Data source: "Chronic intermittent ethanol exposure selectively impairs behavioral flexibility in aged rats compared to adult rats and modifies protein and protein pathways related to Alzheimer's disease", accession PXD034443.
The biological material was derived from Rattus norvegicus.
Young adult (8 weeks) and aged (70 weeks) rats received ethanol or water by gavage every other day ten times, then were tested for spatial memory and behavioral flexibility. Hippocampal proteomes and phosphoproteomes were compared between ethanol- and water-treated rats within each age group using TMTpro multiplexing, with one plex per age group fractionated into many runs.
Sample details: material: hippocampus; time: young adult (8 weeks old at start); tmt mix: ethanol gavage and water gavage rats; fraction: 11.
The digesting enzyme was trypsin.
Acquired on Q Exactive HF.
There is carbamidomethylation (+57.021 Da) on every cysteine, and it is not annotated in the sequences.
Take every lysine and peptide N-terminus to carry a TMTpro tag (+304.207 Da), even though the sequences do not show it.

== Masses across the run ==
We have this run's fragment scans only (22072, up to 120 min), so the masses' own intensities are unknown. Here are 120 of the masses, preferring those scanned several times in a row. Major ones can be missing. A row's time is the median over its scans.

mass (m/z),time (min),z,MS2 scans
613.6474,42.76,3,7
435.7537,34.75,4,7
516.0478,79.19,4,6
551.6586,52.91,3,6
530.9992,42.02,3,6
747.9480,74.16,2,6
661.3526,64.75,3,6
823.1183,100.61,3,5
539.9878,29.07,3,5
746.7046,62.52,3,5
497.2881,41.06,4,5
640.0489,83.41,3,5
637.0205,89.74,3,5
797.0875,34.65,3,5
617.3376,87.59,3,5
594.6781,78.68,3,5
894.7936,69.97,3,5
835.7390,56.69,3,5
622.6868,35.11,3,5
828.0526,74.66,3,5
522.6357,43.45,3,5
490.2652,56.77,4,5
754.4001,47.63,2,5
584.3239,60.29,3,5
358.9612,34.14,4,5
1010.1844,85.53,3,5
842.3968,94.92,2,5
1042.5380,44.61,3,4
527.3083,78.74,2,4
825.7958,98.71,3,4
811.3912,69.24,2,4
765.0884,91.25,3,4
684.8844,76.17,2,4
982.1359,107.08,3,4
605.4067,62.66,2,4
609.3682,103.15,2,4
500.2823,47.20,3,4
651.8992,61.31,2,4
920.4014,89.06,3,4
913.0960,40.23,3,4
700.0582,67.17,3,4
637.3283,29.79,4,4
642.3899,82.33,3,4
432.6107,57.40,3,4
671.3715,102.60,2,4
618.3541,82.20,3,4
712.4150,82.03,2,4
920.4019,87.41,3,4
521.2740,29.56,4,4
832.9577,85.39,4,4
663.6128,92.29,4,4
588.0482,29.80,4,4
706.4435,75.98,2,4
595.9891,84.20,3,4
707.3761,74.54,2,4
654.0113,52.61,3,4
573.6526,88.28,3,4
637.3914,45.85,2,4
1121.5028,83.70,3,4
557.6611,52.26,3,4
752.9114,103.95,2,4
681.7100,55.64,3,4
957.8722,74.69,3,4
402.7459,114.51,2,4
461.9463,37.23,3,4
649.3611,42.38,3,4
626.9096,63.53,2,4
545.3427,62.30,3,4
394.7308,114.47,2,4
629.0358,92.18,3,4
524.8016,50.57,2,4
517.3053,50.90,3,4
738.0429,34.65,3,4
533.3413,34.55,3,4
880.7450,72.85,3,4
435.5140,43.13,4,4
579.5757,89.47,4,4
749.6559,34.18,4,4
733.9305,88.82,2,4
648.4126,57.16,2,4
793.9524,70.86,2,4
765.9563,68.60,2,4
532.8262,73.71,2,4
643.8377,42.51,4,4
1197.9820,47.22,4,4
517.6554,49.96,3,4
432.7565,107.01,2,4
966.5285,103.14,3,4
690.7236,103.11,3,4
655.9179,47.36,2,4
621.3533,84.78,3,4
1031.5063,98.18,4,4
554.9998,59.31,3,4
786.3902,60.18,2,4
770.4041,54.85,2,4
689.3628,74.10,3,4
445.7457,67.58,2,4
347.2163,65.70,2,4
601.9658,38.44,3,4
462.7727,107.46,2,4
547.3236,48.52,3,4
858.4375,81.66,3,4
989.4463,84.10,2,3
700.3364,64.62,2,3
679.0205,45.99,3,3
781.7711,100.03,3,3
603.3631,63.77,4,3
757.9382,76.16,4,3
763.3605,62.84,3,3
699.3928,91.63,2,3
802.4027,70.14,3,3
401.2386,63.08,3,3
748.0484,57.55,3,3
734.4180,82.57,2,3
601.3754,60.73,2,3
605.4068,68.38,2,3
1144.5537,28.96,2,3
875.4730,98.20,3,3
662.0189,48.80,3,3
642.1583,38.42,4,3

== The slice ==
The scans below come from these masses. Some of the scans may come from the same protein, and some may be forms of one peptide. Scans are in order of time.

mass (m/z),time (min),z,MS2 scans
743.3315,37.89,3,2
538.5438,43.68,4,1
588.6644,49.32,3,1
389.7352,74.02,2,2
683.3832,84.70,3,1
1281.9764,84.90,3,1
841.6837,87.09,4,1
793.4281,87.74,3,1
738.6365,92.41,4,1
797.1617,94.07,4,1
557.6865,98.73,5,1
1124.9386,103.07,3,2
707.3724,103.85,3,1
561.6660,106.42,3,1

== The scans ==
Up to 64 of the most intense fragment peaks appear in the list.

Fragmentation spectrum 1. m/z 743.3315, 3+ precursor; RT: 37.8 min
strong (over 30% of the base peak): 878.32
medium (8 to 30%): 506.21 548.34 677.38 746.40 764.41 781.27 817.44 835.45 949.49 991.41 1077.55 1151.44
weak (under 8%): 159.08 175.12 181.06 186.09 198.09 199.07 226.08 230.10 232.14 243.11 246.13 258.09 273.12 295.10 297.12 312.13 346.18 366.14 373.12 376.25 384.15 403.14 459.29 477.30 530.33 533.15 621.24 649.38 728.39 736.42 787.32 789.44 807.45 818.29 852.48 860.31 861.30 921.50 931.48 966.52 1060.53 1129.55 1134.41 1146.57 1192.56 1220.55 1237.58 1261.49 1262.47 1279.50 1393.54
Peak annotations: 175.12 y1+; 232.14 y2+; 346.18 y3+; 506.21 y4+; 621.24 y5+; 781.27 y6+; 878.32 y7+; 991.41 y8+; 1151.44 y9+; 1279.50 y10+; 1393.54 y11+; 376.25 b1+; 477.30 b2+; 548.34 b3+; 677.38 b4+; 764.41 b5+; 835.45 b6+; 949.49 b7+; 1077.55 b8+; 1237.58 b9+; 860.31 y7-H2O+; 861.30 y7-NH3+; 1134.41 y9-NH3+; 1261.49 y10-H2O+; 1262.47 y10-NH3+; 459.29 b2-H2O+; 530.33 b3-H2O+; 746.40 b5-H2O+; 817.44 b6-H2O+; 931.48 b7-H2O+; 1060.53 b8-NH3+; 1220.55 b9-NH3+; 649.38 a4+; 736.42 a5+; 807.45 a6+; 921.50 a7+; 159.08 internal SA; 186.09 internal AN; 230.10 internal PC-CO; 243.11 internal NQ; 258.09 internal PC; 273.12 internal SAN; 373.12 internal PCD; 403.14 internal NQC; 533.15 internal PCDC
Rank 1: ATAESANQCLPCDCNGR 99%
From: Laminin subunit gamma-1 (Lamc1, F1MAA7)

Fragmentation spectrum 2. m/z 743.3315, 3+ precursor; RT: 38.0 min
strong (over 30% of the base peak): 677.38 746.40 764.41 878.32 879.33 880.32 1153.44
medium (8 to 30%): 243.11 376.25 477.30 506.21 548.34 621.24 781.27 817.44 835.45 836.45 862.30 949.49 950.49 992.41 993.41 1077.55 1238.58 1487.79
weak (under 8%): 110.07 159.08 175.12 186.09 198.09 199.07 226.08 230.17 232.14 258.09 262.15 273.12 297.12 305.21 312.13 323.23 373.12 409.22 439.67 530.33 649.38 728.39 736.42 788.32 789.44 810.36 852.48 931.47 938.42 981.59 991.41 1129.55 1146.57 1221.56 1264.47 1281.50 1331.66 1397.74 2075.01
The same precursor as scan 1 and at about the same time. Recurring here: that scan's b8+, y1+, y2+, y4+, y5+, y6+, y7+ and y8+.
Peak annotations: 175.12 y1+; 232.14 y2+; 506.21 y4+; 621.24 y5+; 781.27 y6+; 878.32 y7+; 439.67 y7++; 991.41 y8+; 376.25 b1+; 477.30 b2+; 548.34 b3+; 677.38 b4+; 764.41 b5+; 835.45 b6+; 949.49 b7+; 1077.55 b8+; 530.33 b3-H2O+; 746.40 b5-H2O+; 817.44 b6-H2O+; 931.47 b7-H2O+; 649.38 a4+; 736.42 a5+; 159.08 internal SA; 186.09 internal AN; 243.11 internal NQ; 258.09 internal PC; 273.12 internal SAN; 373.12 internal PCD; 305.21 intact tag
Rank 1: ATAESANQCLPCDCNGR 99%
From: Laminin subunit gamma-1 (Lamc1, F1MAA7)

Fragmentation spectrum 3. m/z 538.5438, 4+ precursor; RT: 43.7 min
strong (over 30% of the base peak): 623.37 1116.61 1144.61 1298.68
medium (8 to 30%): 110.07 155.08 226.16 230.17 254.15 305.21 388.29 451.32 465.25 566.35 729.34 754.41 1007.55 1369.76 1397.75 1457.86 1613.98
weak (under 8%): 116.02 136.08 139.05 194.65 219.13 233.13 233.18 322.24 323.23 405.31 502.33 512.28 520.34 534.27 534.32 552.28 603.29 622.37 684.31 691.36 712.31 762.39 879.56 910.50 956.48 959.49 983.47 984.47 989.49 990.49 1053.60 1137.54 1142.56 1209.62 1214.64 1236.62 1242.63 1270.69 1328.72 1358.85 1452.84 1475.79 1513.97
Peak annotations: 451.32 y1+; 566.35 y2+; 623.37 y3+; 754.41 y4+; 910.50 y6+; 1007.55 y7+; 465.25 b1+; 552.28 b2+; 712.31 b3+; 1144.61 b4+; 1298.68 b6+; 1397.75 b7+; 534.27 b2-H2O+; 684.31 a3+; 1116.61 a4+; 1270.69 a6+; 1369.76 a7+; 155.08 internal PG; 254.15 internal PGV; 305.21 intact tag
Rank 1: CSCKPGVMGDK 99%
From: Laminin subunit gamma-1 (Lamc1, F1MAA7)

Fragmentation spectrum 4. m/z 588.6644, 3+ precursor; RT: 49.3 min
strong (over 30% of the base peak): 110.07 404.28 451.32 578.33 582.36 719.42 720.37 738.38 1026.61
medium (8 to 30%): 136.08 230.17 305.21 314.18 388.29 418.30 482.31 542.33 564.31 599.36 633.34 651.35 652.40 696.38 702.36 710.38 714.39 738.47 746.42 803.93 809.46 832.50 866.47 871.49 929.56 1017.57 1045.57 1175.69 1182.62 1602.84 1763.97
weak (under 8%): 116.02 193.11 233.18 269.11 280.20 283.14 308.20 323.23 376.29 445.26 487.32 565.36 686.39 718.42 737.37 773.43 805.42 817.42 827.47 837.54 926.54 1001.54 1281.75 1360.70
Peak annotations: 451.32 y1+; 582.36 y2+; 719.42 y3+; 832.50 y4+; 929.56 y5+; 1026.61 y6+; 1360.70 y9+; 404.28 b1+; 564.31 b2+; 651.35 b3+; 738.38 b4+; 1045.57 b7+; 1182.62 b8+; 633.34 b3-H2O+; 720.37 b4-H2O+; 817.42 b5-H2O+; 376.29 a1+; 710.38 a4+; 1017.57 a7+; 1763.97 precursor+; 269.11 internal HM; 308.20 internal PPI; 445.26 internal PPIH; 110.07 Imm-H; 305.21 intact tag
Rank 1: VCSSPPIHMK 99%
From: Receptor-type tyrosine-protein phosphatase gamma (Ptprg, F1LP13)

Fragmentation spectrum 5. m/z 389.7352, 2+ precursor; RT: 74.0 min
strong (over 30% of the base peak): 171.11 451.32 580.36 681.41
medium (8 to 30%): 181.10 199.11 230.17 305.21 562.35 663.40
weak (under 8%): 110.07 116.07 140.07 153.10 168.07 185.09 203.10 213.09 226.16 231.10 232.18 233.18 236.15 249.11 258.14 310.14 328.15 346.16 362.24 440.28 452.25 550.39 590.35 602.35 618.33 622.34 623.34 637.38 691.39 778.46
Peak annotations: no assignments
Rank 1: unidentified

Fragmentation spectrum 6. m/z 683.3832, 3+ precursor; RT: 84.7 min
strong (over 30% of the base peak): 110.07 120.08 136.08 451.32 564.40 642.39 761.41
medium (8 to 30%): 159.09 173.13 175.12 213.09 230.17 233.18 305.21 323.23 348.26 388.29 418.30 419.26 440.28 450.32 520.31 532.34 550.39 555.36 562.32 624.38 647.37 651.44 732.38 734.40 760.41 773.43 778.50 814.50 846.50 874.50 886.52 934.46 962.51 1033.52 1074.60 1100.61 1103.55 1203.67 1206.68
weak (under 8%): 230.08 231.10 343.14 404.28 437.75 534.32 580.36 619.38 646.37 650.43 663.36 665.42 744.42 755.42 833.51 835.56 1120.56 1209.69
Peak annotations: 451.32 y1+; 564.40 y2+; 651.44 y3+; 814.50 y4+; 419.26 b2+; 532.34 b3+; 647.37 b4+; 761.41 b5+; 874.50 b6+; 1103.55 b8-H2O+; 619.38 a4+; 846.50 a6+; 136.08 Imm-Y; 305.21 intact tag
Rank 1: GGLDNICSIYSLK 99%
From: Guanine nucleotide-binding protein G(I)/G(S)/G(T) subunit beta-2 (Gnb2, P54313)

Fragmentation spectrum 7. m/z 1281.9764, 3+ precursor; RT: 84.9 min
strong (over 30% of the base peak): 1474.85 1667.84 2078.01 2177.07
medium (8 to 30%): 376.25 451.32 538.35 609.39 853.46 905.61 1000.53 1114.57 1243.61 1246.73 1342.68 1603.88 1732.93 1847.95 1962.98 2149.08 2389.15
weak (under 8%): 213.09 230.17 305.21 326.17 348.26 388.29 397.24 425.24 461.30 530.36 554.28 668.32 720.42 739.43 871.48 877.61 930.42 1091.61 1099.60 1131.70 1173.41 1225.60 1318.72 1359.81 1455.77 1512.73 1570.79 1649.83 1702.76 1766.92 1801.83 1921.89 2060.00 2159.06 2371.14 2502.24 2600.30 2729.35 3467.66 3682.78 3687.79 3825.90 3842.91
Peak annotations: 451.32 y1+; 538.35 y2+; 609.39 y3+; 853.46 y5+; 1000.53 y6+; 1114.57 y7+; 1243.61 y8+; 1342.68 y9+; 1455.77 y10+; 1570.79 y11+; 1667.84 y12+; 1766.92 y13+; 376.25 b1+; 905.61 b3+; 1131.70 b5+; 1246.73 b6+; 1359.81 b7+; 1474.85 b8+; 1603.88 b9+; 1732.93 b10+; 1847.95 b11+; 1962.98 b12+; 2078.01 b13+; 2177.07 b14+; 2389.15 b16+; 2502.24 b17+; 720.42 y4-H2O+; 1225.60 y8-H2O+; 1649.83 y12-H2O+; 2060.00 b13-H2O+; 2159.06 b14-H2O+; 2371.14 b16-H2O+; 348.26 a1+; 877.61 a3+; 2149.08 a14+; 213.09 internal PD; 326.17 internal PDL; 425.24 internal VPDL; 530.36 internal PK; 554.28 internal PDLVE; 668.32 internal PDLVEN; 871.48 internal PKPED; 305.21 intact tag
Rank 1: APKPEDIDEEDDDVPDLVENFDEASK 99%
From: Transcription factor BTF3 (Btf3l4, A0ABK0LKW9)

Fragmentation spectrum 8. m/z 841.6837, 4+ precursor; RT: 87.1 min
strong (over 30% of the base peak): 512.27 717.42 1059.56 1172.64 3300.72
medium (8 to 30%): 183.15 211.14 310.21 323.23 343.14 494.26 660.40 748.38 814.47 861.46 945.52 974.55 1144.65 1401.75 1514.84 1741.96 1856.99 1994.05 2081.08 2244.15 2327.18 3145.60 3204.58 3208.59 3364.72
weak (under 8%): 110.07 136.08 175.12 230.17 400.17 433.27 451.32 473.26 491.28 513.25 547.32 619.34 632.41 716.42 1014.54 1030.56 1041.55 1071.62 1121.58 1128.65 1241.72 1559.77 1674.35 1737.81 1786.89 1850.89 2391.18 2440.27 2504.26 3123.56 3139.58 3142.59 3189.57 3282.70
Peak annotations: 175.12 y1+; 491.28 b2+; 619.34 b3+; 748.38 b4+; 861.46 b5+; 974.55 b6+; 1121.58 b7+; 1737.81 b12+; 1850.89 b13+; 1559.77 b11-CH4SO+; 1786.89 b13-CH4SO+; 110.07 Imm-H; 136.08 Imm-Y
Rank 1: ADQELLM(ox)YSHDNIICGITSVAFSRSGR at M+3 90%
From: Guanine nucleotide-binding protein G(I)/G(S)/G(T) subunit beta-2 (Gnb2, P54313)

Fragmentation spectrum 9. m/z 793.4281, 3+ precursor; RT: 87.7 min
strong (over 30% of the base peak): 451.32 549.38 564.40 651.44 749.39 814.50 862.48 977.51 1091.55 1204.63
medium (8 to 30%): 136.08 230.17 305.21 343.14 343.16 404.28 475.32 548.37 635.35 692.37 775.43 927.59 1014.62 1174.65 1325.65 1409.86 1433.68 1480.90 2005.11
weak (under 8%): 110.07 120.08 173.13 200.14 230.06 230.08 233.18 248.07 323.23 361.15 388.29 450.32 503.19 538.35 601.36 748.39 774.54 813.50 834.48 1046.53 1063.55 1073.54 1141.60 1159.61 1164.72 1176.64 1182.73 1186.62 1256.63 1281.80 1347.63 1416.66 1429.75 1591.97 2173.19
Relative to scan 6, this peptide measures about 330.13 Da heavier. The peaks in common include that scan's y1+, y2+, y3+ and y4+. Shifted by that mass: scan 6's b2+ to 749.39 (b5+ here), b3+ to 862.48 (b6+ here), b4+ to 977.51 (b7+ here), b5+ to 1091.55 (b8+ here), b6+ to 1204.63 (b9+ here).
Peak annotations: 451.32 y1+; 564.40 y2+; 651.44 y3+; 814.50 y4+; 927.59 y5+; 1014.62 y6+; 1174.65 y7+; 404.28 b1+; 475.32 b2+; 635.35 b3+; 692.37 b4+; 749.39 b5+; 862.48 b6+; 977.51 b7+; 1091.55 b8+; 1204.63 b9+; 1073.54 b8-H2O+; 1186.62 b9-H2O+; 1347.63 b10-NH3+; 1433.68 b11-H2O+; 834.48 a6+; 1063.55 a8+; 1176.64 a9+; 230.06 internal CS-H2O; 230.08 internal DN; 248.07 internal CS; 343.14 internal ICS-H2O; 343.16 internal LDN; 361.15 internal ICS; 503.19 internal DNIC; 136.08 Imm-Y; 305.21 intact tag
Rank 1: VACGGLDNICSIYSLK 99%
From: Guanine nucleotide-binding protein G(I)/G(S)/G(T) subunit beta-2 (Gnb2, P54313)

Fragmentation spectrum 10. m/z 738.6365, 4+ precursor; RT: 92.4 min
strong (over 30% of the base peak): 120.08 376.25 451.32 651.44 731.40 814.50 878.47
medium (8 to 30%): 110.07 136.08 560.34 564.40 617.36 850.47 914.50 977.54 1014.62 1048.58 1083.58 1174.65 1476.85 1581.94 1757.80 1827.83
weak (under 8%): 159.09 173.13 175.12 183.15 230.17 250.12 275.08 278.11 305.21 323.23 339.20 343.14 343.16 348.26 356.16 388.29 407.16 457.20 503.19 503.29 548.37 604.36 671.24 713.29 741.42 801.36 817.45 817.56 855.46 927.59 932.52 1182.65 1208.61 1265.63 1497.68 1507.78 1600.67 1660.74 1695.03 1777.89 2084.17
Against scan 9, the neutral mass is about 573.25 Da heavier. Shared peaks include that scan's y1+, y2+, y3+, y4+, y5+, y6+ and y7+. Shifted by that mass: scan 9's b1+ to 977.54 (b7+ here), b2+ to 1048.58 (b8+ here), b3+ to 1208.61 (b9+ here), b4+ to 1265.63 (b10+ here), b9+ to 1777.89 (b15+ here).
Peak annotations: 451.32 y1+; 564.40 y2+; 651.44 y3+; 814.50 y4+; 927.59 y5+; 1014.62 y6+; 1174.65 y7+; 376.25 b1+; 560.34 b3+; 617.36 b4+; 731.40 b5+; 878.47 b6+; 977.54 b7+; 1048.58 b8+; 1208.61 b9+; 1265.63 b10+; 1777.89 b15+; 348.26 a1+; 850.47 a6+; 275.08 internal CGG; 343.16 internal LDN; 356.16 internal PSGN; 503.19 internal DNIC; 120.08 Imm-F; 136.08 Imm-Y; 305.21 intact tag
Rank 1: APSGNFVACGGLDNICSIYSLK 99%
From: Guanine nucleotide-binding protein G(I)/G(S)/G(T) subunit beta-2 (Gnb2, P54313)

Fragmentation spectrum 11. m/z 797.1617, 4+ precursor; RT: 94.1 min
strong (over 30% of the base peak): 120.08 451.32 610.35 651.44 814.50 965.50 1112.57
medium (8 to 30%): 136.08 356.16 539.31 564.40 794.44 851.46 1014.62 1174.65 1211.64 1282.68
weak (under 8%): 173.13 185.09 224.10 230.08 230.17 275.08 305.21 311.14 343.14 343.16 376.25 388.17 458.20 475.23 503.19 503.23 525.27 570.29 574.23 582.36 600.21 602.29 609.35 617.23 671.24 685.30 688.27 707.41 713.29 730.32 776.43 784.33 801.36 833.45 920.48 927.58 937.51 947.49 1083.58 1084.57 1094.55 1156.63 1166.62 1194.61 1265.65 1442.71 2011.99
Against scan 10, this peptide measures about 234.10 Da heavier. Recurring here: scan 10's b1+, y1+, y2+, y3+, y4+, y5+, y6+ and y7+. Shifted by that mass: scan 10's b3+ to 794.44 (b5+ here), b4+ to 851.46 (b6+ here), b5+ to 965.50 (b7+ here), b6+ to 1112.57 (b8+ here), b7+ to 1211.64 (b9+ here).
Peak annotations: 451.32 y1+; 564.40 y2+; 651.44 y3+; 814.50 y4+; 927.58 y5+; 1014.62 y6+; 1174.65 y7+; 376.25 b1+; 539.31 b2+; 610.35 b3+; 707.41 b4+; 794.44 b5+; 851.46 b6+; 965.50 b7+; 1112.57 b8+; 1211.64 b9+; 1282.68 b10+; 1442.71 b11+; 2011.99 b17+; 1156.63 y7-H2O+; 776.43 b5-H2O+; 833.45 b6-H2O+; 947.49 b7-H2O+; 1094.55 b8-H2O+; 1194.61 b9-NH3+; 1265.65 b10-NH3+; 582.36 a3+; 937.51 a7+; 1084.57 a8+; 185.09 internal PS; 230.08 internal DN; 275.08 internal CGG; 343.16 internal LDN; 356.16 internal PSGN; 388.17 internal NIC; 503.19 internal DNIC; 503.23 internal PSGNF; 602.29 internal PSGNFV; 120.08 Imm-F; 136.08 Imm-Y; 305.21 intact tag
Rank 1: AYAPSGNFVACGGLDNICSIYSLK 99%
From: Guanine nucleotide-binding protein G(I)/G(S)/G(T) subunit beta-2 (Gnb2, P54313)

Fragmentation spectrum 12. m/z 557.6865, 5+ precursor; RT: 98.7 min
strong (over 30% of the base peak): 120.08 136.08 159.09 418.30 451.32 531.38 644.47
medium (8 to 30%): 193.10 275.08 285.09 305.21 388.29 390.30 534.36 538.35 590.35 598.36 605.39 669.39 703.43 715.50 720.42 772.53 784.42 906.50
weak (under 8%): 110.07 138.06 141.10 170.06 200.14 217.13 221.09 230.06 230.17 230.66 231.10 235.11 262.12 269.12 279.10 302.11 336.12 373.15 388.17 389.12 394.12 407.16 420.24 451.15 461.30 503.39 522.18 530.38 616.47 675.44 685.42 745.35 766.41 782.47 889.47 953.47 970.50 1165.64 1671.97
Peak annotations: 451.32 y1+; 598.36 y2+; 669.39 y3+; 784.42 y4+; 970.50 y5+; 418.30 b1+; 531.38 b2+; 644.47 b3+; 715.50 b4+; 772.53 b5+; 1165.64 b8+; 534.36 y2-CH4SO+; 605.39 y3-CH4SO+; 720.42 y4-CH4SO+; 766.41 y4-H2O+; 906.50 y5-CH4SO+; 953.47 y5-NH3+; 390.30 a1+; 503.39 a2+; 616.47 a3+; 193.10 internal GY-CO; 221.09 internal GY; 262.12 internal FN; 275.08 internal NC; 279.10 internal YD; 302.11 internal WD; 336.12 internal GYD; 373.15 internal WDA; 388.17 internal CNI; 389.12 internal NCN; 394.12 internal YDD; 407.16 internal AGYD; 451.15 internal GYDD; 120.08 Imm-F; 136.08 Imm-Y; 159.09 Imm-W; 305.21 intact tag
Rank 1: LLLAGYDDFNCNIWDAM(ox)K at M+1 98%
From: Guanine nucleotide-binding protein G(I)/G(S)/G(T) subunit beta-2 (Gnb2, P54313)

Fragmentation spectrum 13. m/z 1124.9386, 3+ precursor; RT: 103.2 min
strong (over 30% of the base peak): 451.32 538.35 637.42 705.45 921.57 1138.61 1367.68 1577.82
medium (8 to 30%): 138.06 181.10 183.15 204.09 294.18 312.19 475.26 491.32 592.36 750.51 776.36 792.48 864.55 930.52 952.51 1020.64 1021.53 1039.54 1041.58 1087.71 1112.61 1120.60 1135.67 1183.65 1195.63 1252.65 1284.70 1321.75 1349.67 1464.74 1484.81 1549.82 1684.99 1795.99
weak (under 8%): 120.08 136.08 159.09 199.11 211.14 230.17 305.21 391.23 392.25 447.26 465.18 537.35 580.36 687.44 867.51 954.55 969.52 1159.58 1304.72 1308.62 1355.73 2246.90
Peak annotations: 451.32 y1+; 538.35 y2+; 637.42 y3+; 750.51 y4+; 864.55 y5+; 921.57 y6+; 1020.64 y7+; 1135.67 y8+; 1321.75 y9+; 1484.81 y10+; 1795.99 y13+; 392.25 b1+; 491.32 b2+; 592.36 b3+; 705.45 b4+; 792.48 b5+; 952.51 b6+; 1039.54 b7+; 1138.61 b8+; 1195.63 b9+; 1252.65 b10+; 1367.68 b11+; 1464.74 b12+; 1577.82 b13+; 1304.72 y9-NH3+; 687.44 b4-H2O+; 1021.53 b7-H2O+; 1120.60 b8-H2O+; 1349.67 b11-H2O+; 1549.82 a13+; 181.10 internal PT-H2O; 183.15 internal PL-CO; 199.11 internal PT; 211.14 internal PL; 294.18 internal LPT-H2O; 312.19 internal LPT; 465.18 internal YWD; 475.26 internal PTLY; 776.36 internal PTLYWD; 136.08 Imm-Y; 159.09 Imm-W; 305.21 intact tag
Rank 1: SVTISCSVGGDPLPTLYWDVGNLVSK 99%
From: BDNF/NT-3 growth factors receptor (Ntrk2, Q63604)

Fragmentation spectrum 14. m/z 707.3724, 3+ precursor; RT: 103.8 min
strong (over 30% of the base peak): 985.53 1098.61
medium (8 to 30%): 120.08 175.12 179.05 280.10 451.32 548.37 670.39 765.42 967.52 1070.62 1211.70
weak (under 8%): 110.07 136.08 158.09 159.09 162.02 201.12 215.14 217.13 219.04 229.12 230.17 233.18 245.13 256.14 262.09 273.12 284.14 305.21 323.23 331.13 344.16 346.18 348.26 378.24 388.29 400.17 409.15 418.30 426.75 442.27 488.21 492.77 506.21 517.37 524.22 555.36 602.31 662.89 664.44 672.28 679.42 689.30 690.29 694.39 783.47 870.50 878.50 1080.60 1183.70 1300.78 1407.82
Peak annotations: 179.05 y1+; 280.10 y2+; 524.22 y4+; 442.27 b1+; 555.36 b2+; 670.39 b3+; 783.47 b4+; 870.50 b5+; 985.53 b6+; 1098.61 b7+; 1211.70 b8+; 662.89 b9++; 262.09 y2-H2O+; 409.15 y3-H2O+; 506.21 y4-H2O+; 426.75 b5-H2O++; 967.52 b6-H2O+; 1080.60 b7-H2O+; 1407.82 b10-H2O+; 1070.62 a7+; 1183.70 a8+; 201.12 internal LS; 215.14 internal LT; 217.13 internal PF-CO; 229.12 internal LD; 245.13 internal PF; 273.12 internal TGN; 346.18 internal PFT; 110.07 Imm-H; 120.08 Imm-F; 305.21 intact tag
Rank 1: HLDLSDLILTGNPFTC 99%
From: BDNF/NT-3 growth factors receptor (Ntrk2, Q63604)

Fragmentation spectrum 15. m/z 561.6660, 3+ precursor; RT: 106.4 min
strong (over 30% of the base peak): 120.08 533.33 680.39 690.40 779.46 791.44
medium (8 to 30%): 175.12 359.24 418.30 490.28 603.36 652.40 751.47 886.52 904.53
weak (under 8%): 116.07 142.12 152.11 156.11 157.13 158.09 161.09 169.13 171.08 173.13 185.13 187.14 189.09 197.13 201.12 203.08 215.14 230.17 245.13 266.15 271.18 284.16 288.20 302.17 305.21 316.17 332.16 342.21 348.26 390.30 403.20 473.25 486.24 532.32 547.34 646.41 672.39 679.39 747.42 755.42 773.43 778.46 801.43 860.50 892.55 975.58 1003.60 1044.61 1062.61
Peak annotations: 175.12 y1+; 288.20 y2+; 359.24 y3+; 490.28 y4+; 603.36 y5+; 690.40 y6+; 791.44 y7+; 904.53 y8+; 1003.60 y9+; 418.30 b1+; 533.33 b2+; 680.39 b3+; 779.46 b4+; 892.55 b5+; 158.09 y1-NH3+; 271.18 y2-NH3+; 342.21 y3-NH3+; 473.25 y4-NH3+; 672.39 y6-H2O+; 773.43 y7-H2O+; 886.52 y8-H2O+; 975.58 b6-H2O+; 1062.61 b7-H2O+; 390.30 a1+; 652.40 a3+; 751.47 a4+; 157.13 internal AL-CO; 161.09 internal TS-CO; 171.08 internal TS-H2O; 173.13 internal SL-CO; 185.13 internal AL; 187.14 internal LT-CO; 189.09 internal TS; 197.13 internal LT-H2O; 201.12 internal SL; 203.08 internal MA; 215.14 internal LT; 245.13 internal LM; 284.16 internal LTS-H2O; 302.17 internal LTS; 316.17 internal LMA; 332.16 internal SLM; 403.20 internal SLMA; 120.08 Imm-F; 305.21 intact tag
Rank 1: LDFVLTSLMALR 99%
From: Regulator of microtubule dynamics protein 3 (Rmdn3, Q66H15)

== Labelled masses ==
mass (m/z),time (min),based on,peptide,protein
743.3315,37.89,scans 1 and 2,ATAESANQCLPCDCNGR,Lamc1
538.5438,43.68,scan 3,CSCKPGVMGDK,Lamc1
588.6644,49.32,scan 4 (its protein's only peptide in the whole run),VCSSPPIHMK,Ptprg (rests on one peptide)
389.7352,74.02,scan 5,unknown,-
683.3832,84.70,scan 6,GGLDNICSIYSLK,Gnb2
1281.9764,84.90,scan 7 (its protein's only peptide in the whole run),APKPEDIDEEDDDVPDLVENFDEASK,Btf3l4 (rests on one peptide)
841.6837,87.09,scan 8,ADQELLM(ox)YSHDNIICGITSVAFSRSGR at M+3,Gnb2
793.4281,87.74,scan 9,VACGGLDNICSIYSLK,Gnb2
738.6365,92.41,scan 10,APSGNFVACGGLDNICSIYSLK,Gnb2
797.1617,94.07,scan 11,AYAPSGNFVACGGLDNICSIYSLK,Gnb2
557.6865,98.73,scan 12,LLLAGYDDFNCNIWDAM(ox)K at M+1,Gnb2
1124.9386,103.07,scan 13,SVTISCSVGGDPLPTLYWDVGNLVSK,Ntrk2
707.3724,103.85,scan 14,HLDLSDLILTGNPFTC,Ntrk2
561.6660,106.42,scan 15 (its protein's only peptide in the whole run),LDFVLTSLMALR,Rmdn3 (rests on one peptide)

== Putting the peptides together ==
- Scans 1, 2 and 3: 2 peptides of Laminin subunit gamma-1 (Lamc1, F1MAA7). These scans cover residues 329-345 and 414-424 of its 1607 residues.
- Scans 6, 8, 9, 10, 11 and 12: 6 peptides of Guanine nucleotide-binding protein G(I)/G(S)/G(T) subunit beta-2 (Gnb2, P54313). These scans cover residues 104-127 and 257-301 of its 340 residues.
- Scans 13 and 14: 2 peptides of BDNF/NT-3 growth factors receptor (Ntrk2, Q63604). These scans cover residues 137-152 and 213-238 of its 821 residues.